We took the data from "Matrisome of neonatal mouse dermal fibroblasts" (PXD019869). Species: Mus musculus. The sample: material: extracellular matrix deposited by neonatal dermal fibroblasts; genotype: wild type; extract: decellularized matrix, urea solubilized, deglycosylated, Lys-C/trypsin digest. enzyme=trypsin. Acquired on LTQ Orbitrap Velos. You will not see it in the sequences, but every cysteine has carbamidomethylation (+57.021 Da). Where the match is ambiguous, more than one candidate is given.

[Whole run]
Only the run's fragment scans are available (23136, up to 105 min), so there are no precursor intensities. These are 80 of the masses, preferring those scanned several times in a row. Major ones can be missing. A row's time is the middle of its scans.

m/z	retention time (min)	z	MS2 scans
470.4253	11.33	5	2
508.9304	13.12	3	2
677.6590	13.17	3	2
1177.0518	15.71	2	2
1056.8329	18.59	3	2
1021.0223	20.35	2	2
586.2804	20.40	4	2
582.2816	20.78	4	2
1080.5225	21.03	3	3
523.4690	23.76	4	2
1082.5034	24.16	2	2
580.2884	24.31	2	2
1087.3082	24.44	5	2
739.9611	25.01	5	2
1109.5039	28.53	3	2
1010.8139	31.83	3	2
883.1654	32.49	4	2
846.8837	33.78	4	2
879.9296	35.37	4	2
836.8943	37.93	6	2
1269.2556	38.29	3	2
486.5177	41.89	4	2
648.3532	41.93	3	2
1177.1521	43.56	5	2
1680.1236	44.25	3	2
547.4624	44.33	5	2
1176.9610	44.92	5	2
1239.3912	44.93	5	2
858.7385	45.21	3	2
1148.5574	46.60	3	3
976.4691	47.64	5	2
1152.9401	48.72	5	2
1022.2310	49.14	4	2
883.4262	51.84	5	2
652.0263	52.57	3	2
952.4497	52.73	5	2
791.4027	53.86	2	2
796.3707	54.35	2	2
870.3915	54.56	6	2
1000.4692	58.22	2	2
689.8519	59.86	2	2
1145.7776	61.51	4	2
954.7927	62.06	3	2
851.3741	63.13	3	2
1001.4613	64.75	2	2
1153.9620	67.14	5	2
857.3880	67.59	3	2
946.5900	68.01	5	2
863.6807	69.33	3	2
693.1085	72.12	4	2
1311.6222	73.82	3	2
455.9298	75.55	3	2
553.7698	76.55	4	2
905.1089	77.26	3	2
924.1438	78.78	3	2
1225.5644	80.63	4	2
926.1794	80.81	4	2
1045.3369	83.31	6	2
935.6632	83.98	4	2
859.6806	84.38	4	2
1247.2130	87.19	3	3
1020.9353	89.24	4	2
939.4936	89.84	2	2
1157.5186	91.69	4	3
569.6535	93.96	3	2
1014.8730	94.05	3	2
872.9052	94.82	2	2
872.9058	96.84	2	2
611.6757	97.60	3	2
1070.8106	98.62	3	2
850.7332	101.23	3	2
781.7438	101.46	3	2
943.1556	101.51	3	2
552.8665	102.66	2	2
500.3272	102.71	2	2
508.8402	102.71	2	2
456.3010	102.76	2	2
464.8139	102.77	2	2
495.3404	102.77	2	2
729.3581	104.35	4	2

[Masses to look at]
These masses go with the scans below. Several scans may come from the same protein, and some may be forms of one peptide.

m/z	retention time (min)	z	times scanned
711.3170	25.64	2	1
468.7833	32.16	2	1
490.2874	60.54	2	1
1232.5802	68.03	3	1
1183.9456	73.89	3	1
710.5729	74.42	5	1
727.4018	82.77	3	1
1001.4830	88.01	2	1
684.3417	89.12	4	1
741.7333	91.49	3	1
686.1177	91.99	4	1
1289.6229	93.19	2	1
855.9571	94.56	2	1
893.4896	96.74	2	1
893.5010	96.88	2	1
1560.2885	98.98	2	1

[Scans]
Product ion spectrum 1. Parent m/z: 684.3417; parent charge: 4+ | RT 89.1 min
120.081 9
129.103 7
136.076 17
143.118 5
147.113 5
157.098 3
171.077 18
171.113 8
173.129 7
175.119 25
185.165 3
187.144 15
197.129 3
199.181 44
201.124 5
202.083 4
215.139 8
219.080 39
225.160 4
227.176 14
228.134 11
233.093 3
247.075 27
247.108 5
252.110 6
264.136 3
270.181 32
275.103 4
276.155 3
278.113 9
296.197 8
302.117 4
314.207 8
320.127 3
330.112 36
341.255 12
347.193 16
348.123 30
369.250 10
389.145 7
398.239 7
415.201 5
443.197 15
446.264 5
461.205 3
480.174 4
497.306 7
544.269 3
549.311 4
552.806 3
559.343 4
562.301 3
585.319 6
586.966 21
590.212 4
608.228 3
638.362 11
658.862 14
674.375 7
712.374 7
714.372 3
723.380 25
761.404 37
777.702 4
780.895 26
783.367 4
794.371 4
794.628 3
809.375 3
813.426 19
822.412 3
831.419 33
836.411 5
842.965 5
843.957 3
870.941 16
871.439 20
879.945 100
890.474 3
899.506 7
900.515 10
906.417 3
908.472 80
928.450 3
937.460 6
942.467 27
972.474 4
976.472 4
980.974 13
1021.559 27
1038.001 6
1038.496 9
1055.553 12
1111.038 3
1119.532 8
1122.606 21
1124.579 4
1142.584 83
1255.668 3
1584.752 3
Fragment matches:
175.119,y1 +R
638.362,y5
585.319,y9^2
658.862,y10^2 +F
723.380,y11^2 +E
780.895,y12^2 +D
831.419,y13^2 +T
879.945,y14^2 +P
586.966,y14^3
937.460,y15^2 +D
980.974,y16^2 +S
1038.001,y17^2 +N
1119.532,y18^2 +Y
157.098,b2 +VG
270.181,b3 +L
369.250,b4 +V
497.306,b5 +Q
976.472,b9
714.372,y11-H2O^2
822.412,y13-H2O^2
870.941,y14-H2O^2
871.439,y14-NH3^2
928.450,y15-H2O^2
129.103,a2
341.255,a4
398.239,int. GLVQ
480.174,int. YNSD
120.081,F immonium
136.076,Y immonium
1038.496,y17^2 iso1
Assignment: VGLVQYNSDPTDEFFLRDFSTKR
How sure: 0.99
Protein: Collagen alpha-3(VI) chain (Col6a3, E9PWQ3)

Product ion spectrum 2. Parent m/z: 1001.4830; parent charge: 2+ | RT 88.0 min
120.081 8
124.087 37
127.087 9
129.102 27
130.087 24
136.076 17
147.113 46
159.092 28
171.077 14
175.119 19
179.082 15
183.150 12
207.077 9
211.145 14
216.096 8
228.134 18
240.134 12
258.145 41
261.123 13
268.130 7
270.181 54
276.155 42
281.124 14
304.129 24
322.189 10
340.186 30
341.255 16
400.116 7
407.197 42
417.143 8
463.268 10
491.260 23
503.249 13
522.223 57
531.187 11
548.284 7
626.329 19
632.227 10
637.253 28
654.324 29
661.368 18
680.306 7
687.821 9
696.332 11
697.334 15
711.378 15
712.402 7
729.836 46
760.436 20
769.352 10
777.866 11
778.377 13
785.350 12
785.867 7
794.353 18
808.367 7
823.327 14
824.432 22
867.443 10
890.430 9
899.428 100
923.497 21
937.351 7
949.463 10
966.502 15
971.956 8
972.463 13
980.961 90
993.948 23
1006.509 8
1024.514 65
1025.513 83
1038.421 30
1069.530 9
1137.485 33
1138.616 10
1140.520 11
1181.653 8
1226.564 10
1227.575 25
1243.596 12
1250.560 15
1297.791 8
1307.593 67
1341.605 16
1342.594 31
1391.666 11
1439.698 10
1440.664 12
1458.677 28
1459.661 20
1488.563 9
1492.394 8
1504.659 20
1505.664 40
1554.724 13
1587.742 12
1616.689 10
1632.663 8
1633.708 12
Fragment matches:
175.119,y1 +R
711.378,y5
1024.514,y8 +PTD
1226.564,y10 +SD
1341.605,y11 +N(deam)
1504.659,y12 +Y
1633.708,y13 +Q(deam)
270.181,b3 +VGL
661.368,b6 +VQ(deam)Y
1006.509,y8-H2O
1616.689,y13-NH3
129.102,a2
120.081,F immonium
136.076,Y immonium
1025.513,y8 iso1
Assignment: VGLVQ(deam)YN(deam)SDPTDEFFLR
How sure: 0.45
Competing matches: VGLVQYN(deam)SDPTDEFFLR with an M+1 precursor, 0.40; something unlisted, 0.15
The extra dalton could be deamidation or an isotope peak.
Protein: Collagen alpha-3(VI) chain (Col6a3, E9PWQ3)

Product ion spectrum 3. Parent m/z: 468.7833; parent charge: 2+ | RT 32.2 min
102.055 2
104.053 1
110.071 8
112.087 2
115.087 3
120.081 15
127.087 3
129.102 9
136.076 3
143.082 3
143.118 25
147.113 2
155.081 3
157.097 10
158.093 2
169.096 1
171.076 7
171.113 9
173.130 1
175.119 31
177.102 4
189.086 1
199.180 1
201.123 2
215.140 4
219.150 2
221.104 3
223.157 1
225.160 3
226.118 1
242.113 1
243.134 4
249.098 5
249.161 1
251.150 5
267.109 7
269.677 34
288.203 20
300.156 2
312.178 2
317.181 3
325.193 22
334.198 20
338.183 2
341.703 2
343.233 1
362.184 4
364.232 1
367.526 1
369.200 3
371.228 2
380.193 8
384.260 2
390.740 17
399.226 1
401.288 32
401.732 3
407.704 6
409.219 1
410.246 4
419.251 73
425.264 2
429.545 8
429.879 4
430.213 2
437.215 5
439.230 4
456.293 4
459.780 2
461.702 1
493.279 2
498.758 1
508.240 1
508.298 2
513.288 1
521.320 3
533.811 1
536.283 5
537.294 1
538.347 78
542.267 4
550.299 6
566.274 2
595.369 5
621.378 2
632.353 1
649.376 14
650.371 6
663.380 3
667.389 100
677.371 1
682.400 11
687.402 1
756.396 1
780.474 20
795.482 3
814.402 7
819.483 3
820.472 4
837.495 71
Fragment matches:
175.119,y1 +R
288.203,y2 +L
401.288,y3 +L
538.347,y4 +H
269.677,y4^2
667.389,y5 +E
334.198,y5^2
780.474,y6 +I
390.740,y6^2
837.495,y7 +G
419.251,y7^2
157.097,b2 +VG
399.226,b4 +IE
536.283,b5 +H
158.093,y1-NH3
384.260,y3-NH3
521.320,y4-NH3
819.483,y7-H2O
820.472,y7-NH3
410.246,y7-H2O^2
129.102,a2
371.228,a4
459.780,p-H2O^2
143.118,int. GI-CO
171.113,int. GI
215.140,int. IE-CO
223.157,int. HL-CO
243.134,int. IE
249.098,int. EH-H2O
251.150,int. HL
267.109,int. EH
300.156,int. GIE
362.184,int. IEH-H2O
364.232,int. HLL
380.193,int. IEH
437.215,int. GIEH
493.279,int. IEHL
102.055,E immonium
110.071,H immonium
112.087,R-NH3 immonium
Assignment: VGIEHLLR
How sure: 0.99
Protein: Collagen alpha-3(VI) chain (Col6a3, E9PWQ3)

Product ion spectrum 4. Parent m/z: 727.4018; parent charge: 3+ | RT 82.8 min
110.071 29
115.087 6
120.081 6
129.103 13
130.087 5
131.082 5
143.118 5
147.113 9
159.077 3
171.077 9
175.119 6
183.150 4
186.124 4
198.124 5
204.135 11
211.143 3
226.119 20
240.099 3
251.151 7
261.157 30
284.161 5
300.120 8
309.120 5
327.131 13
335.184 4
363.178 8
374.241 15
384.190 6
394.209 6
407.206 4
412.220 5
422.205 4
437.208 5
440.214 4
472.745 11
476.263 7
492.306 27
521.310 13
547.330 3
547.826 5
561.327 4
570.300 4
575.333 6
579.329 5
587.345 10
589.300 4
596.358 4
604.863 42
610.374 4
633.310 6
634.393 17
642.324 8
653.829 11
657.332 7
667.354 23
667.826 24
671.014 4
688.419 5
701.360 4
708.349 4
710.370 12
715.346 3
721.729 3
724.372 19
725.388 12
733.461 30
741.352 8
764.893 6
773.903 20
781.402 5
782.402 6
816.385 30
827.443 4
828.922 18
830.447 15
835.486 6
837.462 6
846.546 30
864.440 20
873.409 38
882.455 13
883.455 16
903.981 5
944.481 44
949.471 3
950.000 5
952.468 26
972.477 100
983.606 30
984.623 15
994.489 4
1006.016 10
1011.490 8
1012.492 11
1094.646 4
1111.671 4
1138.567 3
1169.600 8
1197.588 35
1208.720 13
Fragment matches:
147.113,y1 +K
204.135,y2 +G
261.157,y3 +G
131.082,y3^2
374.241,y4 +L
521.310,y5 +F
634.393,y6 +L
733.461,y7 +V
846.546,y8 +L
983.606,y9 +H
492.306,y9^2
1111.671,y10 +Q
1208.720,y11 +P
604.863,y11^2
159.077,b2 +SA
701.360,b7
816.385,b8 +D
873.409,b9 +G
437.208,b9^2
972.477,b10 +V
1197.588,b12 +PQ
667.826,b13^2 +H
724.372,b14^2 +L
773.903,b15^2 +V
830.447,b16^2 +L
903.981,b17^2 +F
129.103,y1-H2O
130.087,y1-NH3
186.124,y2-H2O
1094.646,y10-NH3
547.826,y10-NH3^2
764.893,b15-H2O^2
944.481,a10
1169.600,a12
721.729,p-NH3^3
198.124,int. PQ-CO
226.119,int. PQ
251.151,int. HL
363.178,int. PQH
476.263,int. PQHL
575.333,int. PQHLV
688.419,int. PQHLVL
110.071,H immonium
120.081,F immonium
Assignment: SAGSRIEDGVPQHLVLFLGGK
How sure: 0.99
Protein: Collagen alpha-3(VI) chain (Col6a3, E9PWQ3)

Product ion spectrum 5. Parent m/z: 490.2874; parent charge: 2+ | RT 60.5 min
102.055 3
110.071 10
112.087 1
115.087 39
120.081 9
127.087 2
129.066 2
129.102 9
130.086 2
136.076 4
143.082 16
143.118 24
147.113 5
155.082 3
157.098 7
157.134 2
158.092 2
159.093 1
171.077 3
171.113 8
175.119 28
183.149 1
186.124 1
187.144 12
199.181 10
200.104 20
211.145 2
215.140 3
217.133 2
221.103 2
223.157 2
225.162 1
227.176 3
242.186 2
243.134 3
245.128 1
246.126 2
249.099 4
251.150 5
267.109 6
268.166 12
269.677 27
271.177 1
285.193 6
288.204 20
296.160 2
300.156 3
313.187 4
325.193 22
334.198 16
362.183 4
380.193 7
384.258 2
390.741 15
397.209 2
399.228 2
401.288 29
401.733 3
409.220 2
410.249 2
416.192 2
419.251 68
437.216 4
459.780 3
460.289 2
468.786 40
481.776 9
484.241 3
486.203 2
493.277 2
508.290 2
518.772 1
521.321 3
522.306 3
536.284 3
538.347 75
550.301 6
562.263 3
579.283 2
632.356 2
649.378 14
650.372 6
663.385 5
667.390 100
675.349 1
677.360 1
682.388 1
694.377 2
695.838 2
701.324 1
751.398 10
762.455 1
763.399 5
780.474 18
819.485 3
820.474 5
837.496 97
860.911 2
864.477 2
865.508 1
Against scan 3, the neutral mass is about 43.01 Da heavier. Recurring here: that scan's y4, y4^2, y5, y5^2, y6, y6^2, y7 and y7^2. Shifted by that mass: that scan's b2 to 200.104.
Fragment matches:
175.119,y1 +R
288.204,y2 +L
401.288,y3 +L
538.347,y4 +H
269.677,y4^2
667.390,y5 +E
334.198,y5^2
780.474,y6 +I
390.741,y6^2
837.496,y7 +G
419.251,y7^2
143.082,b1 +(carb)-V
200.104,b2 +G
313.187,b3 +I
158.092,y1-NH3
271.177,y2-NH3
384.258,y3-NH3
521.321,y4-NH3
649.378,y5-H2O
325.193,y5-H2O^2
819.485,y7-H2O
820.474,y7-NH3
410.249,y7-H2O^2
115.087,a1
285.193,a3
481.776,p-NH3^2
143.118,int. GI-CO
171.113,int. GI
199.181,int. LL-CO
215.140,int. IE-CO
223.157,int. HL-CO
227.176,int. LL
243.134,int. IE
249.099,int. EH-H2O
251.150,int. HL
267.109,int. EH
300.156,int. GIE
362.183,int. IEH-H2O
380.193,int. IEH
437.216,int. GIEH
493.277,int. IEHL
102.055,E immonium
110.071,H immonium
112.087,R-NH3 immonium
Assignment: (carb)-VGIEHLLR
How sure: 0.85
Competing matches: something unlisted, 0.15
Protein: Collagen alpha-3(VI) chain (Col6a3, E9PWQ3)

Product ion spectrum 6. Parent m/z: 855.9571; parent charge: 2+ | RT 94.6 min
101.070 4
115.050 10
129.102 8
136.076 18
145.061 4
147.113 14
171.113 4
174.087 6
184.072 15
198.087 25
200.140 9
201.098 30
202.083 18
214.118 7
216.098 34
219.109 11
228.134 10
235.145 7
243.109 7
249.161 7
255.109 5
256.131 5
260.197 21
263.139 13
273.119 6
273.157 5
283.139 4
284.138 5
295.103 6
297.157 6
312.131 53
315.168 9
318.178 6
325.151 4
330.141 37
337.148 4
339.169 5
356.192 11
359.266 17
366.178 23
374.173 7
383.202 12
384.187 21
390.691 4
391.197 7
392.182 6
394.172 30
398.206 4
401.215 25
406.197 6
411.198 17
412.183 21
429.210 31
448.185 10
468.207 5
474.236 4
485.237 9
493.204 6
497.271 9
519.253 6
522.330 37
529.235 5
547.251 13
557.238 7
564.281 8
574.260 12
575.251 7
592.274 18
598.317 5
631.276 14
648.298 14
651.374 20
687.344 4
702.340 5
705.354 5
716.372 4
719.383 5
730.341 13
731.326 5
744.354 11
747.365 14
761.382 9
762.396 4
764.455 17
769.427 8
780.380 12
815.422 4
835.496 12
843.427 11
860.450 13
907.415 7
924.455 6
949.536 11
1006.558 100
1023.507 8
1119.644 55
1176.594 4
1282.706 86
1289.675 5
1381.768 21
Fragment matches:
147.113,y1 +K
260.197,y2 +L
359.266,y3 +V
522.330,y4 +Y
651.374,y5 +E
764.455,y6 +L
835.496,y7 +A
949.536,y8 +N
1006.558,y9 +G
1119.644,y10 +I
1282.706,y11 +Y
1381.768,y12 +V
115.050,b2 +GG
202.083,b3 +S
330.141,b4 +Q
429.210,b5 +V
592.274,b6 +Y
705.354,b7 +I
129.102,y1-H2O
184.072,b3-H2O
312.131,b4-H2O
411.198,b5-H2O
412.183,b5-NH3
574.260,b6-H2O
575.251,b6-NH3
687.344,b7-H2O
174.087,a3
401.215,a5
564.281,a6
145.061,int. GS
171.113,int. IG
198.087,int. SQ-H2O
200.140,int. QV-CO
216.098,int. SQ
228.134,int. QV
235.145,int. VY-CO
243.109,int. GNA
255.109,int. GSQ-H2O
263.139,int. VY
273.119,int. GSQ
297.157,int. SQV-H2O
315.168,int. SQV
356.192,int. IGNA
374.173,int. EYV-H2O
391.197,int. QVY
392.182,int. EYV
406.197,int. LEY
101.070,Q immonium
136.076,Y immonium
Assignment: GGSQVYIGNALEYVLK
How sure: 0.99
Protein: Collagen alpha-3(VI) chain (Col6a3, E9PWQ3)

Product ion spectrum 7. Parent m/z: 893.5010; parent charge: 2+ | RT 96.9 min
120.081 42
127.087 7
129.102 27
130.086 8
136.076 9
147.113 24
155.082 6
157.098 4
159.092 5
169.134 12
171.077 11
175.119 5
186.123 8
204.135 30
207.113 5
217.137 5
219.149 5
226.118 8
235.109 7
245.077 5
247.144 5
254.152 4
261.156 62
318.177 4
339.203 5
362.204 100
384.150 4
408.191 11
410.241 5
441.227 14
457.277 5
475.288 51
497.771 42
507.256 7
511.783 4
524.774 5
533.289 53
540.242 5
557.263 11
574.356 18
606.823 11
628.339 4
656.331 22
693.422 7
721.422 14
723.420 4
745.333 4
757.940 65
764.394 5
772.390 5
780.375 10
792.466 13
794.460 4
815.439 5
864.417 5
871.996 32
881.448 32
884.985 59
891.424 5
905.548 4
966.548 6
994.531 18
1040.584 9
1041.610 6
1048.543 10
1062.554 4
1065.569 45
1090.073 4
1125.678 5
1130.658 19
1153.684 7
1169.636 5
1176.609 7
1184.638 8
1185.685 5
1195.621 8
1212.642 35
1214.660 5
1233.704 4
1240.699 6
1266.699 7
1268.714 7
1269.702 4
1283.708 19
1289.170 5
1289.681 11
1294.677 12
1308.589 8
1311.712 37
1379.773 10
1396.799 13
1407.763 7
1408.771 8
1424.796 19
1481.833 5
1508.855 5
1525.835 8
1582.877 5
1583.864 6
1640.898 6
Fragment matches:
147.113,y1 +K
204.135,y2 +G
261.156,y3 +G
362.204,y4 +T
475.288,y5 +I
574.356,y6 +V
721.422,y7 +F
792.466,y8 +A
905.548,y9 +I
1130.658,y11 +PQ
693.422,y13^2 +RV
757.940,y14^2 +E
157.098,b1 +(carb)-L
557.263,b4 +DER
656.331,b5 +V
881.448,b7 +PQ
994.531,b8 +I
497.771,b8^2
1065.569,b9 +A
533.289,b9^2
1212.642,b10 +F
606.823,b10^2
1311.712,b11 +V
1424.796,b12 +I
1525.835,b13 +T
1582.877,b14 +G
130.086,y1-NH3
186.123,y2-H2O
457.277,y5-H2O
540.242,b4-NH3
864.417,b7-NH3
1048.543,b9-NH3
524.774,b9-NH3^2
1195.621,b10-NH3
1294.677,b11-NH3
1407.763,b12-NH3
129.102,a1
628.339,a5
1184.638,a10
1283.708,a11
1396.799,a12
884.985,p-NH3^2
219.149,int. FV-CO
226.118,int. PQ
245.077,int. DE
247.144,int. FV
339.203,int. PQI
410.241,int. PQIA
120.081,F immonium
1408.771,b12-NH3 iso1
Assignment: (carb)-LDERVPQIAFVITGGK
How sure: 0.70
Competing matches: something unlisted, 0.30
Protein: Collagen alpha-3(VI) chain (Col6a3, E9PWQ3), if the peptide is right

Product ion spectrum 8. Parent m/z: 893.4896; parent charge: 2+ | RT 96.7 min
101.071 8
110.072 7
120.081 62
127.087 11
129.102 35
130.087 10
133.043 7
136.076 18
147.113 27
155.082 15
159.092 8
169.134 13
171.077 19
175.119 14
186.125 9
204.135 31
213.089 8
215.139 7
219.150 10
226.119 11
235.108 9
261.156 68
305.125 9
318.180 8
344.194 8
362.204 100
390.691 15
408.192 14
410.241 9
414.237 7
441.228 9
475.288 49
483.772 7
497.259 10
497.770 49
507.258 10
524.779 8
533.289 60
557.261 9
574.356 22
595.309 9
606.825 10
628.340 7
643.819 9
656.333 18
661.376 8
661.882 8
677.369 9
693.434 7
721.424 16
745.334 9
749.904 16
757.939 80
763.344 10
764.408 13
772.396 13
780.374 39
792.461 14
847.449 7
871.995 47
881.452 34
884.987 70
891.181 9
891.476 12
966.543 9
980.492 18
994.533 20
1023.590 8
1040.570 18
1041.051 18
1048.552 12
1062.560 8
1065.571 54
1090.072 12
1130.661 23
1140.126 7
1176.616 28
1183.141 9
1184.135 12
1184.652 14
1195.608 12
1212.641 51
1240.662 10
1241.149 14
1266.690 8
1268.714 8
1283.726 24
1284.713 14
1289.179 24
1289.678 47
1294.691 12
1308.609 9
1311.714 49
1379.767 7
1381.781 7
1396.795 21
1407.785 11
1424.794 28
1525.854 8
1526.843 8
Fragment matches:
147.113,y1 +K
204.135,y2 +G
261.156,y3 +G
362.204,y4 +T
475.288,y5 +I
574.356,y6 +V
721.424,y7 +F
792.461,y8 +A
1130.661,y11 +PQI
757.939,y14^2 +ERV
656.333,b5
881.452,b7 +PQ
994.533,b8 +I
497.770,b8^2
1065.571,b9 +A
533.289,b9^2
1212.641,b10 +F
606.825,b10^2
1311.714,b11 +V
1424.794,b12 +I
130.087,y1-NH3
186.125,y2-H2O
344.194,y4-H2O
1048.552,b9-NH3
524.779,b9-NH3^2
1195.608,b10-NH3
1294.691,b11-NH3
129.102,a1
628.340,a5
966.543,a8
1184.652,a10
1396.795,a12
884.987,p-NH3^2
215.139,int. IT
226.119,int. PQ
318.180,int. AFV
410.241,int. PQIA
101.071,Q immonium
120.081,F immonium
Assignment: (carb)-LDERVPQIAFVITGGK
How sure: 0.60
Competing matches: something unlisted, 0.40
Protein: Collagen alpha-3(VI) chain (Col6a3, E9PWQ3), if the peptide is right

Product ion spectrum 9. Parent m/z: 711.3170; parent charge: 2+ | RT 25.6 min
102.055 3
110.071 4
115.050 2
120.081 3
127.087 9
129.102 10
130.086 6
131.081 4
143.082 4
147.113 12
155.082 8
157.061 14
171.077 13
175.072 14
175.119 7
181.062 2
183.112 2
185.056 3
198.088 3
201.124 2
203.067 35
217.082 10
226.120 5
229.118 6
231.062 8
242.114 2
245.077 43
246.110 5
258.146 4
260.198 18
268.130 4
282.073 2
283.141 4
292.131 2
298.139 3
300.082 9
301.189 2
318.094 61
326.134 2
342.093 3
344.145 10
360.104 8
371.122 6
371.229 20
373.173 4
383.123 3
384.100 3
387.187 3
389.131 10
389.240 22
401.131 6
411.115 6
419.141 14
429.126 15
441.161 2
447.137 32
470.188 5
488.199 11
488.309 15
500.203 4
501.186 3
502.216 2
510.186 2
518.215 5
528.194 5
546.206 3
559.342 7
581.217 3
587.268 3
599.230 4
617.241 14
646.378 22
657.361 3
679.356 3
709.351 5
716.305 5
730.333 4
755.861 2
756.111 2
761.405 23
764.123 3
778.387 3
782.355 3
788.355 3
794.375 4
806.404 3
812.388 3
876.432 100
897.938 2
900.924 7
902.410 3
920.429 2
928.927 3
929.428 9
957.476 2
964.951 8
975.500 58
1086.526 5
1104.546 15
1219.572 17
Fragment matches:
147.113,y1 +K
260.198,y2 +L
389.240,y3 +E
488.309,y4 +V
559.342,y5 +A
646.378,y6 +S
761.405,y7 +D
876.432,y8 +D
975.500,y9 +V
1104.546,y10 +E
1219.572,y11 +D
203.067,b2 +SD
318.094,b3 +D
447.137,b4 +E
546.206,b5 +V
129.102,y1-H2O
130.086,y1-NH3
371.229,y3-H2O
1086.526,y10-H2O
185.056,b2-H2O
300.082,b3-H2O
429.126,b4-H2O
528.194,b5-H2O
175.072,a2
419.141,a4
201.124,int. EV-CO
217.082,int. DE-CO
229.118,int. EV
231.062,int. DD
245.077,int. DE
258.146,int. SAV
326.134,int. DEV-H2O
342.093,int. DDE-H2O
344.145,int. DEV
360.104,int. DDE
373.173,int. DSAV
387.187,int. SAVE
389.131,int. DDSA
102.055,E immonium
Assignment: SDDEVDDSAVELK
How sure: 0.99
Protein: Collagen alpha-3(VI) chain (Col6a3, E9PWQ3)

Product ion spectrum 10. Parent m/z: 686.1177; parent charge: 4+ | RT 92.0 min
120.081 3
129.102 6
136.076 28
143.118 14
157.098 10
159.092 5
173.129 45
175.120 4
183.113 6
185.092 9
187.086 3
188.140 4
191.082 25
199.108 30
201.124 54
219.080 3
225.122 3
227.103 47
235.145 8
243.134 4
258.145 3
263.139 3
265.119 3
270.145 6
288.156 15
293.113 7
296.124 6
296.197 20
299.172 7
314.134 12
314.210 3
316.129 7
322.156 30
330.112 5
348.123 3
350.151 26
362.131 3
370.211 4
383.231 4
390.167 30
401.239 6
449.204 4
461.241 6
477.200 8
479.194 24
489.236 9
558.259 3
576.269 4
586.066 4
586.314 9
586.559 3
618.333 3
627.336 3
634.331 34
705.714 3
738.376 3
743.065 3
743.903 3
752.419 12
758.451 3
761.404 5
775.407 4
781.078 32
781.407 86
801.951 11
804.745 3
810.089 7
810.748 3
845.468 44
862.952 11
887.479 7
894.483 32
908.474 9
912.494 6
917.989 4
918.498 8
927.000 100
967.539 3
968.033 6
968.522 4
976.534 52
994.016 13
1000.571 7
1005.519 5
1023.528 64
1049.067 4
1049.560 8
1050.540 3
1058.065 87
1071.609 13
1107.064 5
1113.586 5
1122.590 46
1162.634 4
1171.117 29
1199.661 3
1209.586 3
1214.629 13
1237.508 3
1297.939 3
Fragment matches:
752.419,y12^2
801.951,y13^2 +V
845.468,y14^2 +S
927.000,y15^2 +Y
618.333,y15^3
976.534,y16^2 +V
1058.065,y17^2 +Y
705.714,y17^3
1122.590,y18^2 +E
1171.117,y19^2 +P
781.078,y19^3
1214.629,y20^2 +S
810.089,y20^3
201.124,b2 +IS
314.210,b3 +L
401.239,b4 +S
627.336,b6 +PE
129.102,y1-H2O
258.145,y2-NH3
743.903,y12-NH3^2
917.989,y15-H2O^2
1049.067,y17-H2O^2
1049.560,y17-NH3^2
1113.586,y18-H2O^2
183.113,b2-H2O
296.197,b3-H2O
383.231,b4-H2O
173.129,a2
157.098,int. SP-CO
185.092,int. SP
199.108,int. PE-CO
225.122,int. EL-H2O
227.103,int. PE
235.145,int. YV-CO
243.134,int. EL
263.139,int. YV
265.119,int. EY-CO
270.145,int. SLS-H2O
288.156,int. SLS
293.113,int. EY
296.124,int. SPE-H2O
314.134,int. SPE
390.167,int. PEY
477.200,int. SPEY
489.236,int. PEYV
120.081,F immonium
136.076,Y immonium
781.407,y19^3 iso1
918.498,y15-H2O^2 iso1
Assignment: ISLSPEYVYSVSTFRELPRLEQK
How sure: 0.90
Protein: Collagen alpha-3(VI) chain (Col6a3, E9PWQ3)

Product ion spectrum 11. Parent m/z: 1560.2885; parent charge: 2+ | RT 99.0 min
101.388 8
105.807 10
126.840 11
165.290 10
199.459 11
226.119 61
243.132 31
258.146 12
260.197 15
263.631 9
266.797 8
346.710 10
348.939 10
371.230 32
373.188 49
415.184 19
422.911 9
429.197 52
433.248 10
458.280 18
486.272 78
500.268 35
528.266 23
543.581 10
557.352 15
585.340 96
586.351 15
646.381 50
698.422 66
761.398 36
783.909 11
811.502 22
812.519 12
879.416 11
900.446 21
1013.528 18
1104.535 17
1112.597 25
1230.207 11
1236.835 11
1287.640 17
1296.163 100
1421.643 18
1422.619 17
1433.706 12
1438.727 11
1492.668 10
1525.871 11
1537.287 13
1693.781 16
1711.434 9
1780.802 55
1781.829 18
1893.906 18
Fragment matches:
260.197,y2 +LK
646.381,y6
761.398,y7 +D
1104.535,y10 +EVD
1421.643,y13 +SDD
1693.781,y16 +SGK
1780.802,y17 +S
1893.906,y18 +I
1296.163,y24^2
1438.727,y27^2 +EGV
243.132,b2 +IE
429.197,b4 +EG
528.266,b5 +V
900.446,b8 +PQF
1013.528,b9 +L
1112.597,b10 +V
371.230,y3-H2O
1287.640,y24-NH3^2
500.268,a5
226.119,int. PQ
258.146,int. SAV
373.188,int. PQF
415.184,int. EEGV
486.272,int. PQFL
585.340,int. PQFLV
698.422,int. PQFLVL
Assignment: IEEGVPQFLVLISSGKSDDEVDDSAVELK with an M+1 precursor
How sure: 0.99
Protein: Collagen alpha-3(VI) chain (Col6a3, E9PWQ3)

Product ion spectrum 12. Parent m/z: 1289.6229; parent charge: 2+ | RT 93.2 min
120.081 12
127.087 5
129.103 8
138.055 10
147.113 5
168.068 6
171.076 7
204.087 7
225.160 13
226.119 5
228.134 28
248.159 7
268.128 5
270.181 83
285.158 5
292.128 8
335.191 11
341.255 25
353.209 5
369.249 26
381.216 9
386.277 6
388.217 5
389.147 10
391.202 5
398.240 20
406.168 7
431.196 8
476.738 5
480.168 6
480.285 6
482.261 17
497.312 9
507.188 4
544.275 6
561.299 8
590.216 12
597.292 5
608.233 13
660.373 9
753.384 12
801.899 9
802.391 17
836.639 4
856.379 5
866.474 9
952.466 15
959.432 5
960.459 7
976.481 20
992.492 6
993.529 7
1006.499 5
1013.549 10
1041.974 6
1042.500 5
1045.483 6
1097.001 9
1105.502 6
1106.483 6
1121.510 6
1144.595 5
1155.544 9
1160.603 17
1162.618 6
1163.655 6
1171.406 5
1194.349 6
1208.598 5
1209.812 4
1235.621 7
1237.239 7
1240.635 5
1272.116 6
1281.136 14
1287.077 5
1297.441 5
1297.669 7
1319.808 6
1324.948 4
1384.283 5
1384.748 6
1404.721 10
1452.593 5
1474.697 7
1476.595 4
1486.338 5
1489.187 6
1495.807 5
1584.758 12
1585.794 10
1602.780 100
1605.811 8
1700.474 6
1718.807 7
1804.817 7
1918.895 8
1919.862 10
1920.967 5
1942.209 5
Against scan 1, the neutral mass is about 156.11 Da lighter. The peaks in common include that scan's b3, b4, b5 and b9. Shifted by that mass, divided by the ion's charge: scan 1's y5 to 482.261 (y4 here), y14^2 to 801.899 (y13^2 here).
Fragment matches:
147.113,y1 +K
248.159,y2 +T
335.191,y3 +S
482.261,y4 +F
597.292,y5 +D
753.384,y6 +R
866.474,y7 +L
1013.549,y8 +F
1160.603,y9 +F
1602.780,y13
801.899,y13^2
1804.817,y15 +SD
1918.895,y16 +N
1105.502,y18^2 +QY
270.181,b3 +VGL
369.249,b4 +V
497.312,b5 +Q
660.373,b6 +Y
976.481,b9 +NSD
1584.758,y13-H2O
1097.001,y18-NH3^2
480.285,b5-NH3
959.432,b9-NH3
129.103,a2
341.255,a4
1281.136,p-NH3^2
228.134,int. VQ
292.128,int. QY
398.240,int. GLVQ
120.081,F immonium
Assignment: VGLVQYNSDPTDEFFLRDFSTK
How sure: 0.99
Protein: Collagen alpha-3(VI) chain (Col6a3, E9PWQ3)

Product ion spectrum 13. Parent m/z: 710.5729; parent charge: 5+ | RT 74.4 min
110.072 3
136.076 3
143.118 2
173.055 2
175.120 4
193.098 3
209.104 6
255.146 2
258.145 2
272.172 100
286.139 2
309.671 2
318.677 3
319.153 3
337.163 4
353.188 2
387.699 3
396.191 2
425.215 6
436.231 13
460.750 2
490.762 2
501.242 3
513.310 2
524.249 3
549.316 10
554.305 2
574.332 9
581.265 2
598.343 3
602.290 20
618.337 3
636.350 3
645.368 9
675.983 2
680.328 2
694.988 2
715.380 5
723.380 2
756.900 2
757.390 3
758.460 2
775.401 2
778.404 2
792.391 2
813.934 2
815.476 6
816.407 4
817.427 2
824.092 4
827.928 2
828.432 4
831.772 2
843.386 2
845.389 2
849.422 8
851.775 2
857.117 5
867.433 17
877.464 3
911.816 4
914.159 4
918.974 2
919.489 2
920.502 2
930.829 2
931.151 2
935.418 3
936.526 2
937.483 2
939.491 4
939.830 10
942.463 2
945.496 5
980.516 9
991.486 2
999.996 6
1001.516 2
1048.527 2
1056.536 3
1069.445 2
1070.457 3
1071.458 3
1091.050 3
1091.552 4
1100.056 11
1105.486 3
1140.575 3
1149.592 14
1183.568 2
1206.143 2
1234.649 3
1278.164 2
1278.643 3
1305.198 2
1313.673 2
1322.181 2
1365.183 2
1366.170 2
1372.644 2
Fragment matches:
175.120,y1 +R
272.172,y2 +P
501.242,y4 +ND
602.290,y5 +T
715.380,y6 +I
757.390,y20^3
824.092,y22^3 +SL
857.117,y23^3 +V
209.104,b2 +HA
337.163,b3 +Q
436.231,b4 +V
549.316,b5 +I
636.350,b6 +S
318.677,b6^2
723.380,b7 +S
867.433,b9 +SG
980.516,b10 +I
490.762,b10^2
911.816,b26^3
945.496,b27^3 +T
255.146,y2-NH3
319.153,b3-H2O
618.337,b6-H2O
309.671,b6-H2O^2
353.188,b7-H2O^2
849.422,b9-H2O
425.215,b9-H2O^2
1149.592,b12-NH3
173.055,int. GD
258.145,int. SGI
286.139,int. IGD
110.072,H immonium
Assignment: HAQVISSSGIVSLGIGDRNIDRTDLQTITNDPR
How sure: 0.99
Protein: Collagen alpha-3(VI) chain (Col6a3, E9PWQ3)

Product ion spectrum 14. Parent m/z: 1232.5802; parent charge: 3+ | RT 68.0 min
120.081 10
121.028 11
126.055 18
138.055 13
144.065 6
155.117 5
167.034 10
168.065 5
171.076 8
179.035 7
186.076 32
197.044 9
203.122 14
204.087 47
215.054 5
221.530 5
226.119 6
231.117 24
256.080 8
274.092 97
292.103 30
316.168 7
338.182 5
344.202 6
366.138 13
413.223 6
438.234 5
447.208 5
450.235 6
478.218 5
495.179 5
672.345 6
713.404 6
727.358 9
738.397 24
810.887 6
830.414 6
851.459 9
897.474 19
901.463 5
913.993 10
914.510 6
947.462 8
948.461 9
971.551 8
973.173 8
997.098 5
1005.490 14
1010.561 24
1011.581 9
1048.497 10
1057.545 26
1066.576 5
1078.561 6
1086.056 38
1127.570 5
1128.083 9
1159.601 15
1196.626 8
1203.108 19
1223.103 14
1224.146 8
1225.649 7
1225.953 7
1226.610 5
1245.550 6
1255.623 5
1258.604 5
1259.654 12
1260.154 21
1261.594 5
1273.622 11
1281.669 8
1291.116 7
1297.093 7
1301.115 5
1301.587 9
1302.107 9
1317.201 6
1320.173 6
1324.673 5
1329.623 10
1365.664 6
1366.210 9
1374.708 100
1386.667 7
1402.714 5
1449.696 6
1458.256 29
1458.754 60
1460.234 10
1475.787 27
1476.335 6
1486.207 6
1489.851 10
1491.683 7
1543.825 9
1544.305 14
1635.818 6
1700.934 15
Fragment matches:
713.404,y6
897.474,y8 +PS
1010.561,y9 +L
1281.669,y12 +GVD
1475.787,y14 +PP
738.397,y14^2
901.463,y17^2 +TPQ
1057.545,y21^2
1086.056,y22^2 +G
1159.601,y23^2 +F
1203.108,y24^2 +S
1259.654,y25^2 +L
231.117,b2 +VM
344.202,b3 +L
947.462,b10
1048.497,b11 +T
1273.622,b13 +PQ
1458.754,y14-NH3
413.223,b4-H2O
1127.570,b12-H2O
1255.623,b13-H2O
1449.696,b15-H2O
203.122,a2
138.055,oxonium HexNAc fragment
144.065,oxonium HexNAc fragment
168.065,oxonium HexNAc-2H2O
186.076,oxonium HexNAc-H2O
204.087,oxonium HexNAc
274.092,oxonium NeuAc-H2O
292.103,oxonium NeuAc
366.138,oxonium HexHexNAc
1374.708,Y0^2
226.119,int. PQ
120.081,F immonium
948.461,b10 iso1
1260.154,y25^2 iso1
Assignment: VMLSFGPSGATPQPPGVDLPSPSRPEK, carrying O-linked sugar of composition HexNAc1Hex1NeuAc2 (+947.323 Da) at an undetermined site
How sure: 0.90
Protein: Collagen alpha-3(VI) chain (Col6a3, E9PWQ3)

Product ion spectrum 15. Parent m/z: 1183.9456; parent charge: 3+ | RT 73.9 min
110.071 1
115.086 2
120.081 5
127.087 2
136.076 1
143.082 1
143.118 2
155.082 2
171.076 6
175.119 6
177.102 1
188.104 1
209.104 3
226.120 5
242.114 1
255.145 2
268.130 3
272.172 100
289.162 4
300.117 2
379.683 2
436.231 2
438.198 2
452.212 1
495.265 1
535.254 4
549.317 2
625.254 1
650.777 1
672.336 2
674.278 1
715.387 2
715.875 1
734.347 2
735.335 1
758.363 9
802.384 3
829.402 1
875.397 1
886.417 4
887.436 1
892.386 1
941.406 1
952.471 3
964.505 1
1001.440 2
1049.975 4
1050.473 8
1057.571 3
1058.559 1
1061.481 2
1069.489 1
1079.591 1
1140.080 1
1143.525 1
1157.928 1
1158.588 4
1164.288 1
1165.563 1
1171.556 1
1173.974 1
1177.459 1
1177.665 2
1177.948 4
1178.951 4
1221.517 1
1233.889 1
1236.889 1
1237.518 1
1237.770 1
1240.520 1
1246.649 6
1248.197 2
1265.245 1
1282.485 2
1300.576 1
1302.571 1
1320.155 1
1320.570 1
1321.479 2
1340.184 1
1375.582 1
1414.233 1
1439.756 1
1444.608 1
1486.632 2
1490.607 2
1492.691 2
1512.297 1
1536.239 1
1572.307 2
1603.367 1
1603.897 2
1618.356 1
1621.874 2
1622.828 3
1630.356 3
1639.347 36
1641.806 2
Fragment matches:
175.119,y1 +R
272.172,y2 +P
1057.571,y9
964.505,y16^2
209.104,b2 +HA
436.231,b4 +QV
549.317,b5 +I
1079.591,b11
1621.874,b17
1246.649,b24^2
1639.347,b31^2
255.145,y2-NH3
1630.356,b31-H2O^2
1177.948,p-NH3^3
110.071,H immonium
Assignment: HAQVISSSGIVSLGIGDRNIDRTDLQTITNDPR with an M+1 precursor
How sure: 0.90
Protein: Collagen alpha-3(VI) chain (Col6a3, E9PWQ3)

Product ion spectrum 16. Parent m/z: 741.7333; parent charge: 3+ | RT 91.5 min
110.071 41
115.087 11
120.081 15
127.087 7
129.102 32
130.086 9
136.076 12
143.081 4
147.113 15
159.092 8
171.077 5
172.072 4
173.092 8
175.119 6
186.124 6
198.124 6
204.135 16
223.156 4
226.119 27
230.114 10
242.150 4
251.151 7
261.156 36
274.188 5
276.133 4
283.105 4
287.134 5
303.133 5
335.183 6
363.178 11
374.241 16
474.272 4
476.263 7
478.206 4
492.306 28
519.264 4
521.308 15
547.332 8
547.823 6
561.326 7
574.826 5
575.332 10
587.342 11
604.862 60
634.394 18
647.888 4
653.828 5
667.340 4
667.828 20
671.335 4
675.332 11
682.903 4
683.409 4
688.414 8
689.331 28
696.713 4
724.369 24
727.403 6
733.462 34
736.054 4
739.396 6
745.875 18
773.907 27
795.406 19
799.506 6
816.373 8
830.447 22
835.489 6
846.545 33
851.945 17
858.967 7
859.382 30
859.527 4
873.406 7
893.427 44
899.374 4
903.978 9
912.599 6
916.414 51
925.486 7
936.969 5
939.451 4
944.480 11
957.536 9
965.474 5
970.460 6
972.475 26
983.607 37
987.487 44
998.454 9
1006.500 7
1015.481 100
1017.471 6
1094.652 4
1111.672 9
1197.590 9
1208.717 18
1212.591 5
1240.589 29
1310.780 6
Fragment matches:
147.113,y1 +K
204.135,y2 +G
261.156,y3 +G
374.241,y4 +L
521.308,y5 +F
634.394,y6 +L
733.462,y7 +V
846.545,y8 +L
983.607,y9 +H
492.306,y9^2
1111.672,y10 +Q
1208.717,y11 +P
604.862,y11^2
682.903,y13^2 +GV
916.414,b9
1015.481,b10 +V
1240.589,b12 +PQ
689.331,b13^2 +H
745.875,b14^2 +L
795.406,b15^2 +V
851.945,b16^2 +L
925.486,b17^2 +F
129.102,y1-H2O
130.086,y1-NH3
186.124,y2-H2O
547.823,y10-NH3^2
998.454,b10-NH3
987.487,a10
1212.591,a12
736.054,p-NH3^3
198.124,int. PQ-CO
223.156,int. HL-CO
226.119,int. PQ
251.151,int. HL
363.178,int. PQH
476.263,int. PQHL
575.332,int. PQHLV
688.414,int. PQHLVL
110.071,H immonium
120.081,F immonium
683.409,y13^2 iso1
Assignment: (carb)-SAGSRIEDGVPQHLVLFLGGK
How sure: 0.35
Competing matches: something unlisted, 0.65
Protein: Collagen alpha-3(VI) chain (Col6a3, E9PWQ3), if the peptide is right

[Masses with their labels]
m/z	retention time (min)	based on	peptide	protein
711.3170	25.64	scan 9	SDDEVDDSAVELK	Col6a3
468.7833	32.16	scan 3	VGIEHLLR	Col6a3
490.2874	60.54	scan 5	(carb)-VGIEHLLR	Col6a3
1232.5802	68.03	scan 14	VMLSFGPSGATPQPPGVDLPSPSRPEK with O-linked sugar of composition HexNAc1Hex1NeuAc2 (+947.323 Da); the site is not settled	Col6a3
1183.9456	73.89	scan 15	HAQVISSSGIVSLGIGDRNIDRTDLQTITNDPR with an M+1 precursor	Col6a3
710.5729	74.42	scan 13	HAQVISSSGIVSLGIGDRNIDRTDLQTITNDPR	Col6a3
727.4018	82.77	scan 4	SAGSRIEDGVPQHLVLFLGGK	Col6a3
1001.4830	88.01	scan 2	VGLVQ(deam)YN(deam)SDPTDEFFLR (uncertain)	Col6a3
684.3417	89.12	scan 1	VGLVQYNSDPTDEFFLRDFSTKR	Col6a3
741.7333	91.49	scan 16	(carb)-SAGSRIEDGVPQHLVLFLGGK (only a guess)	Col6a3, if the peptide is right
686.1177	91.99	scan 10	ISLSPEYVYSVSTFRELPRLEQK	Col6a3
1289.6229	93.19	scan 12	VGLVQYNSDPTDEFFLRDFSTK	Col6a3
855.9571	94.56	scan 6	GGSQVYIGNALEYVLK	Col6a3
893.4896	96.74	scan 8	(carb)-LDERVPQIAFVITGGK (uncertain)	Col6a3, if the peptide is right
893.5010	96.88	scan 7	(carb)-LDERVPQIAFVITGGK (uncertain)	Col6a3, if the peptide is right
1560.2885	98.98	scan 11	IEEGVPQFLVLISSGKSDDEVDDSAVELK with an M+1 precursor	Col6a3

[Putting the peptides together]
- Scans 1, 2, 3, 4, 5, 6, 9, 10, 11, 12, 13, 14 and 15: 11 peptides of Collagen alpha-3(VI) chain (Col6a3, E9PWQ3). These scans cover residues 1303-1318, 1329-1357, 1378-1400, 1528-1548, 1556-1588, 1606-1632, 1675-1697 and 1718-1725 of its 3284 residues. Scans 7, 8 and 16 may belong here too.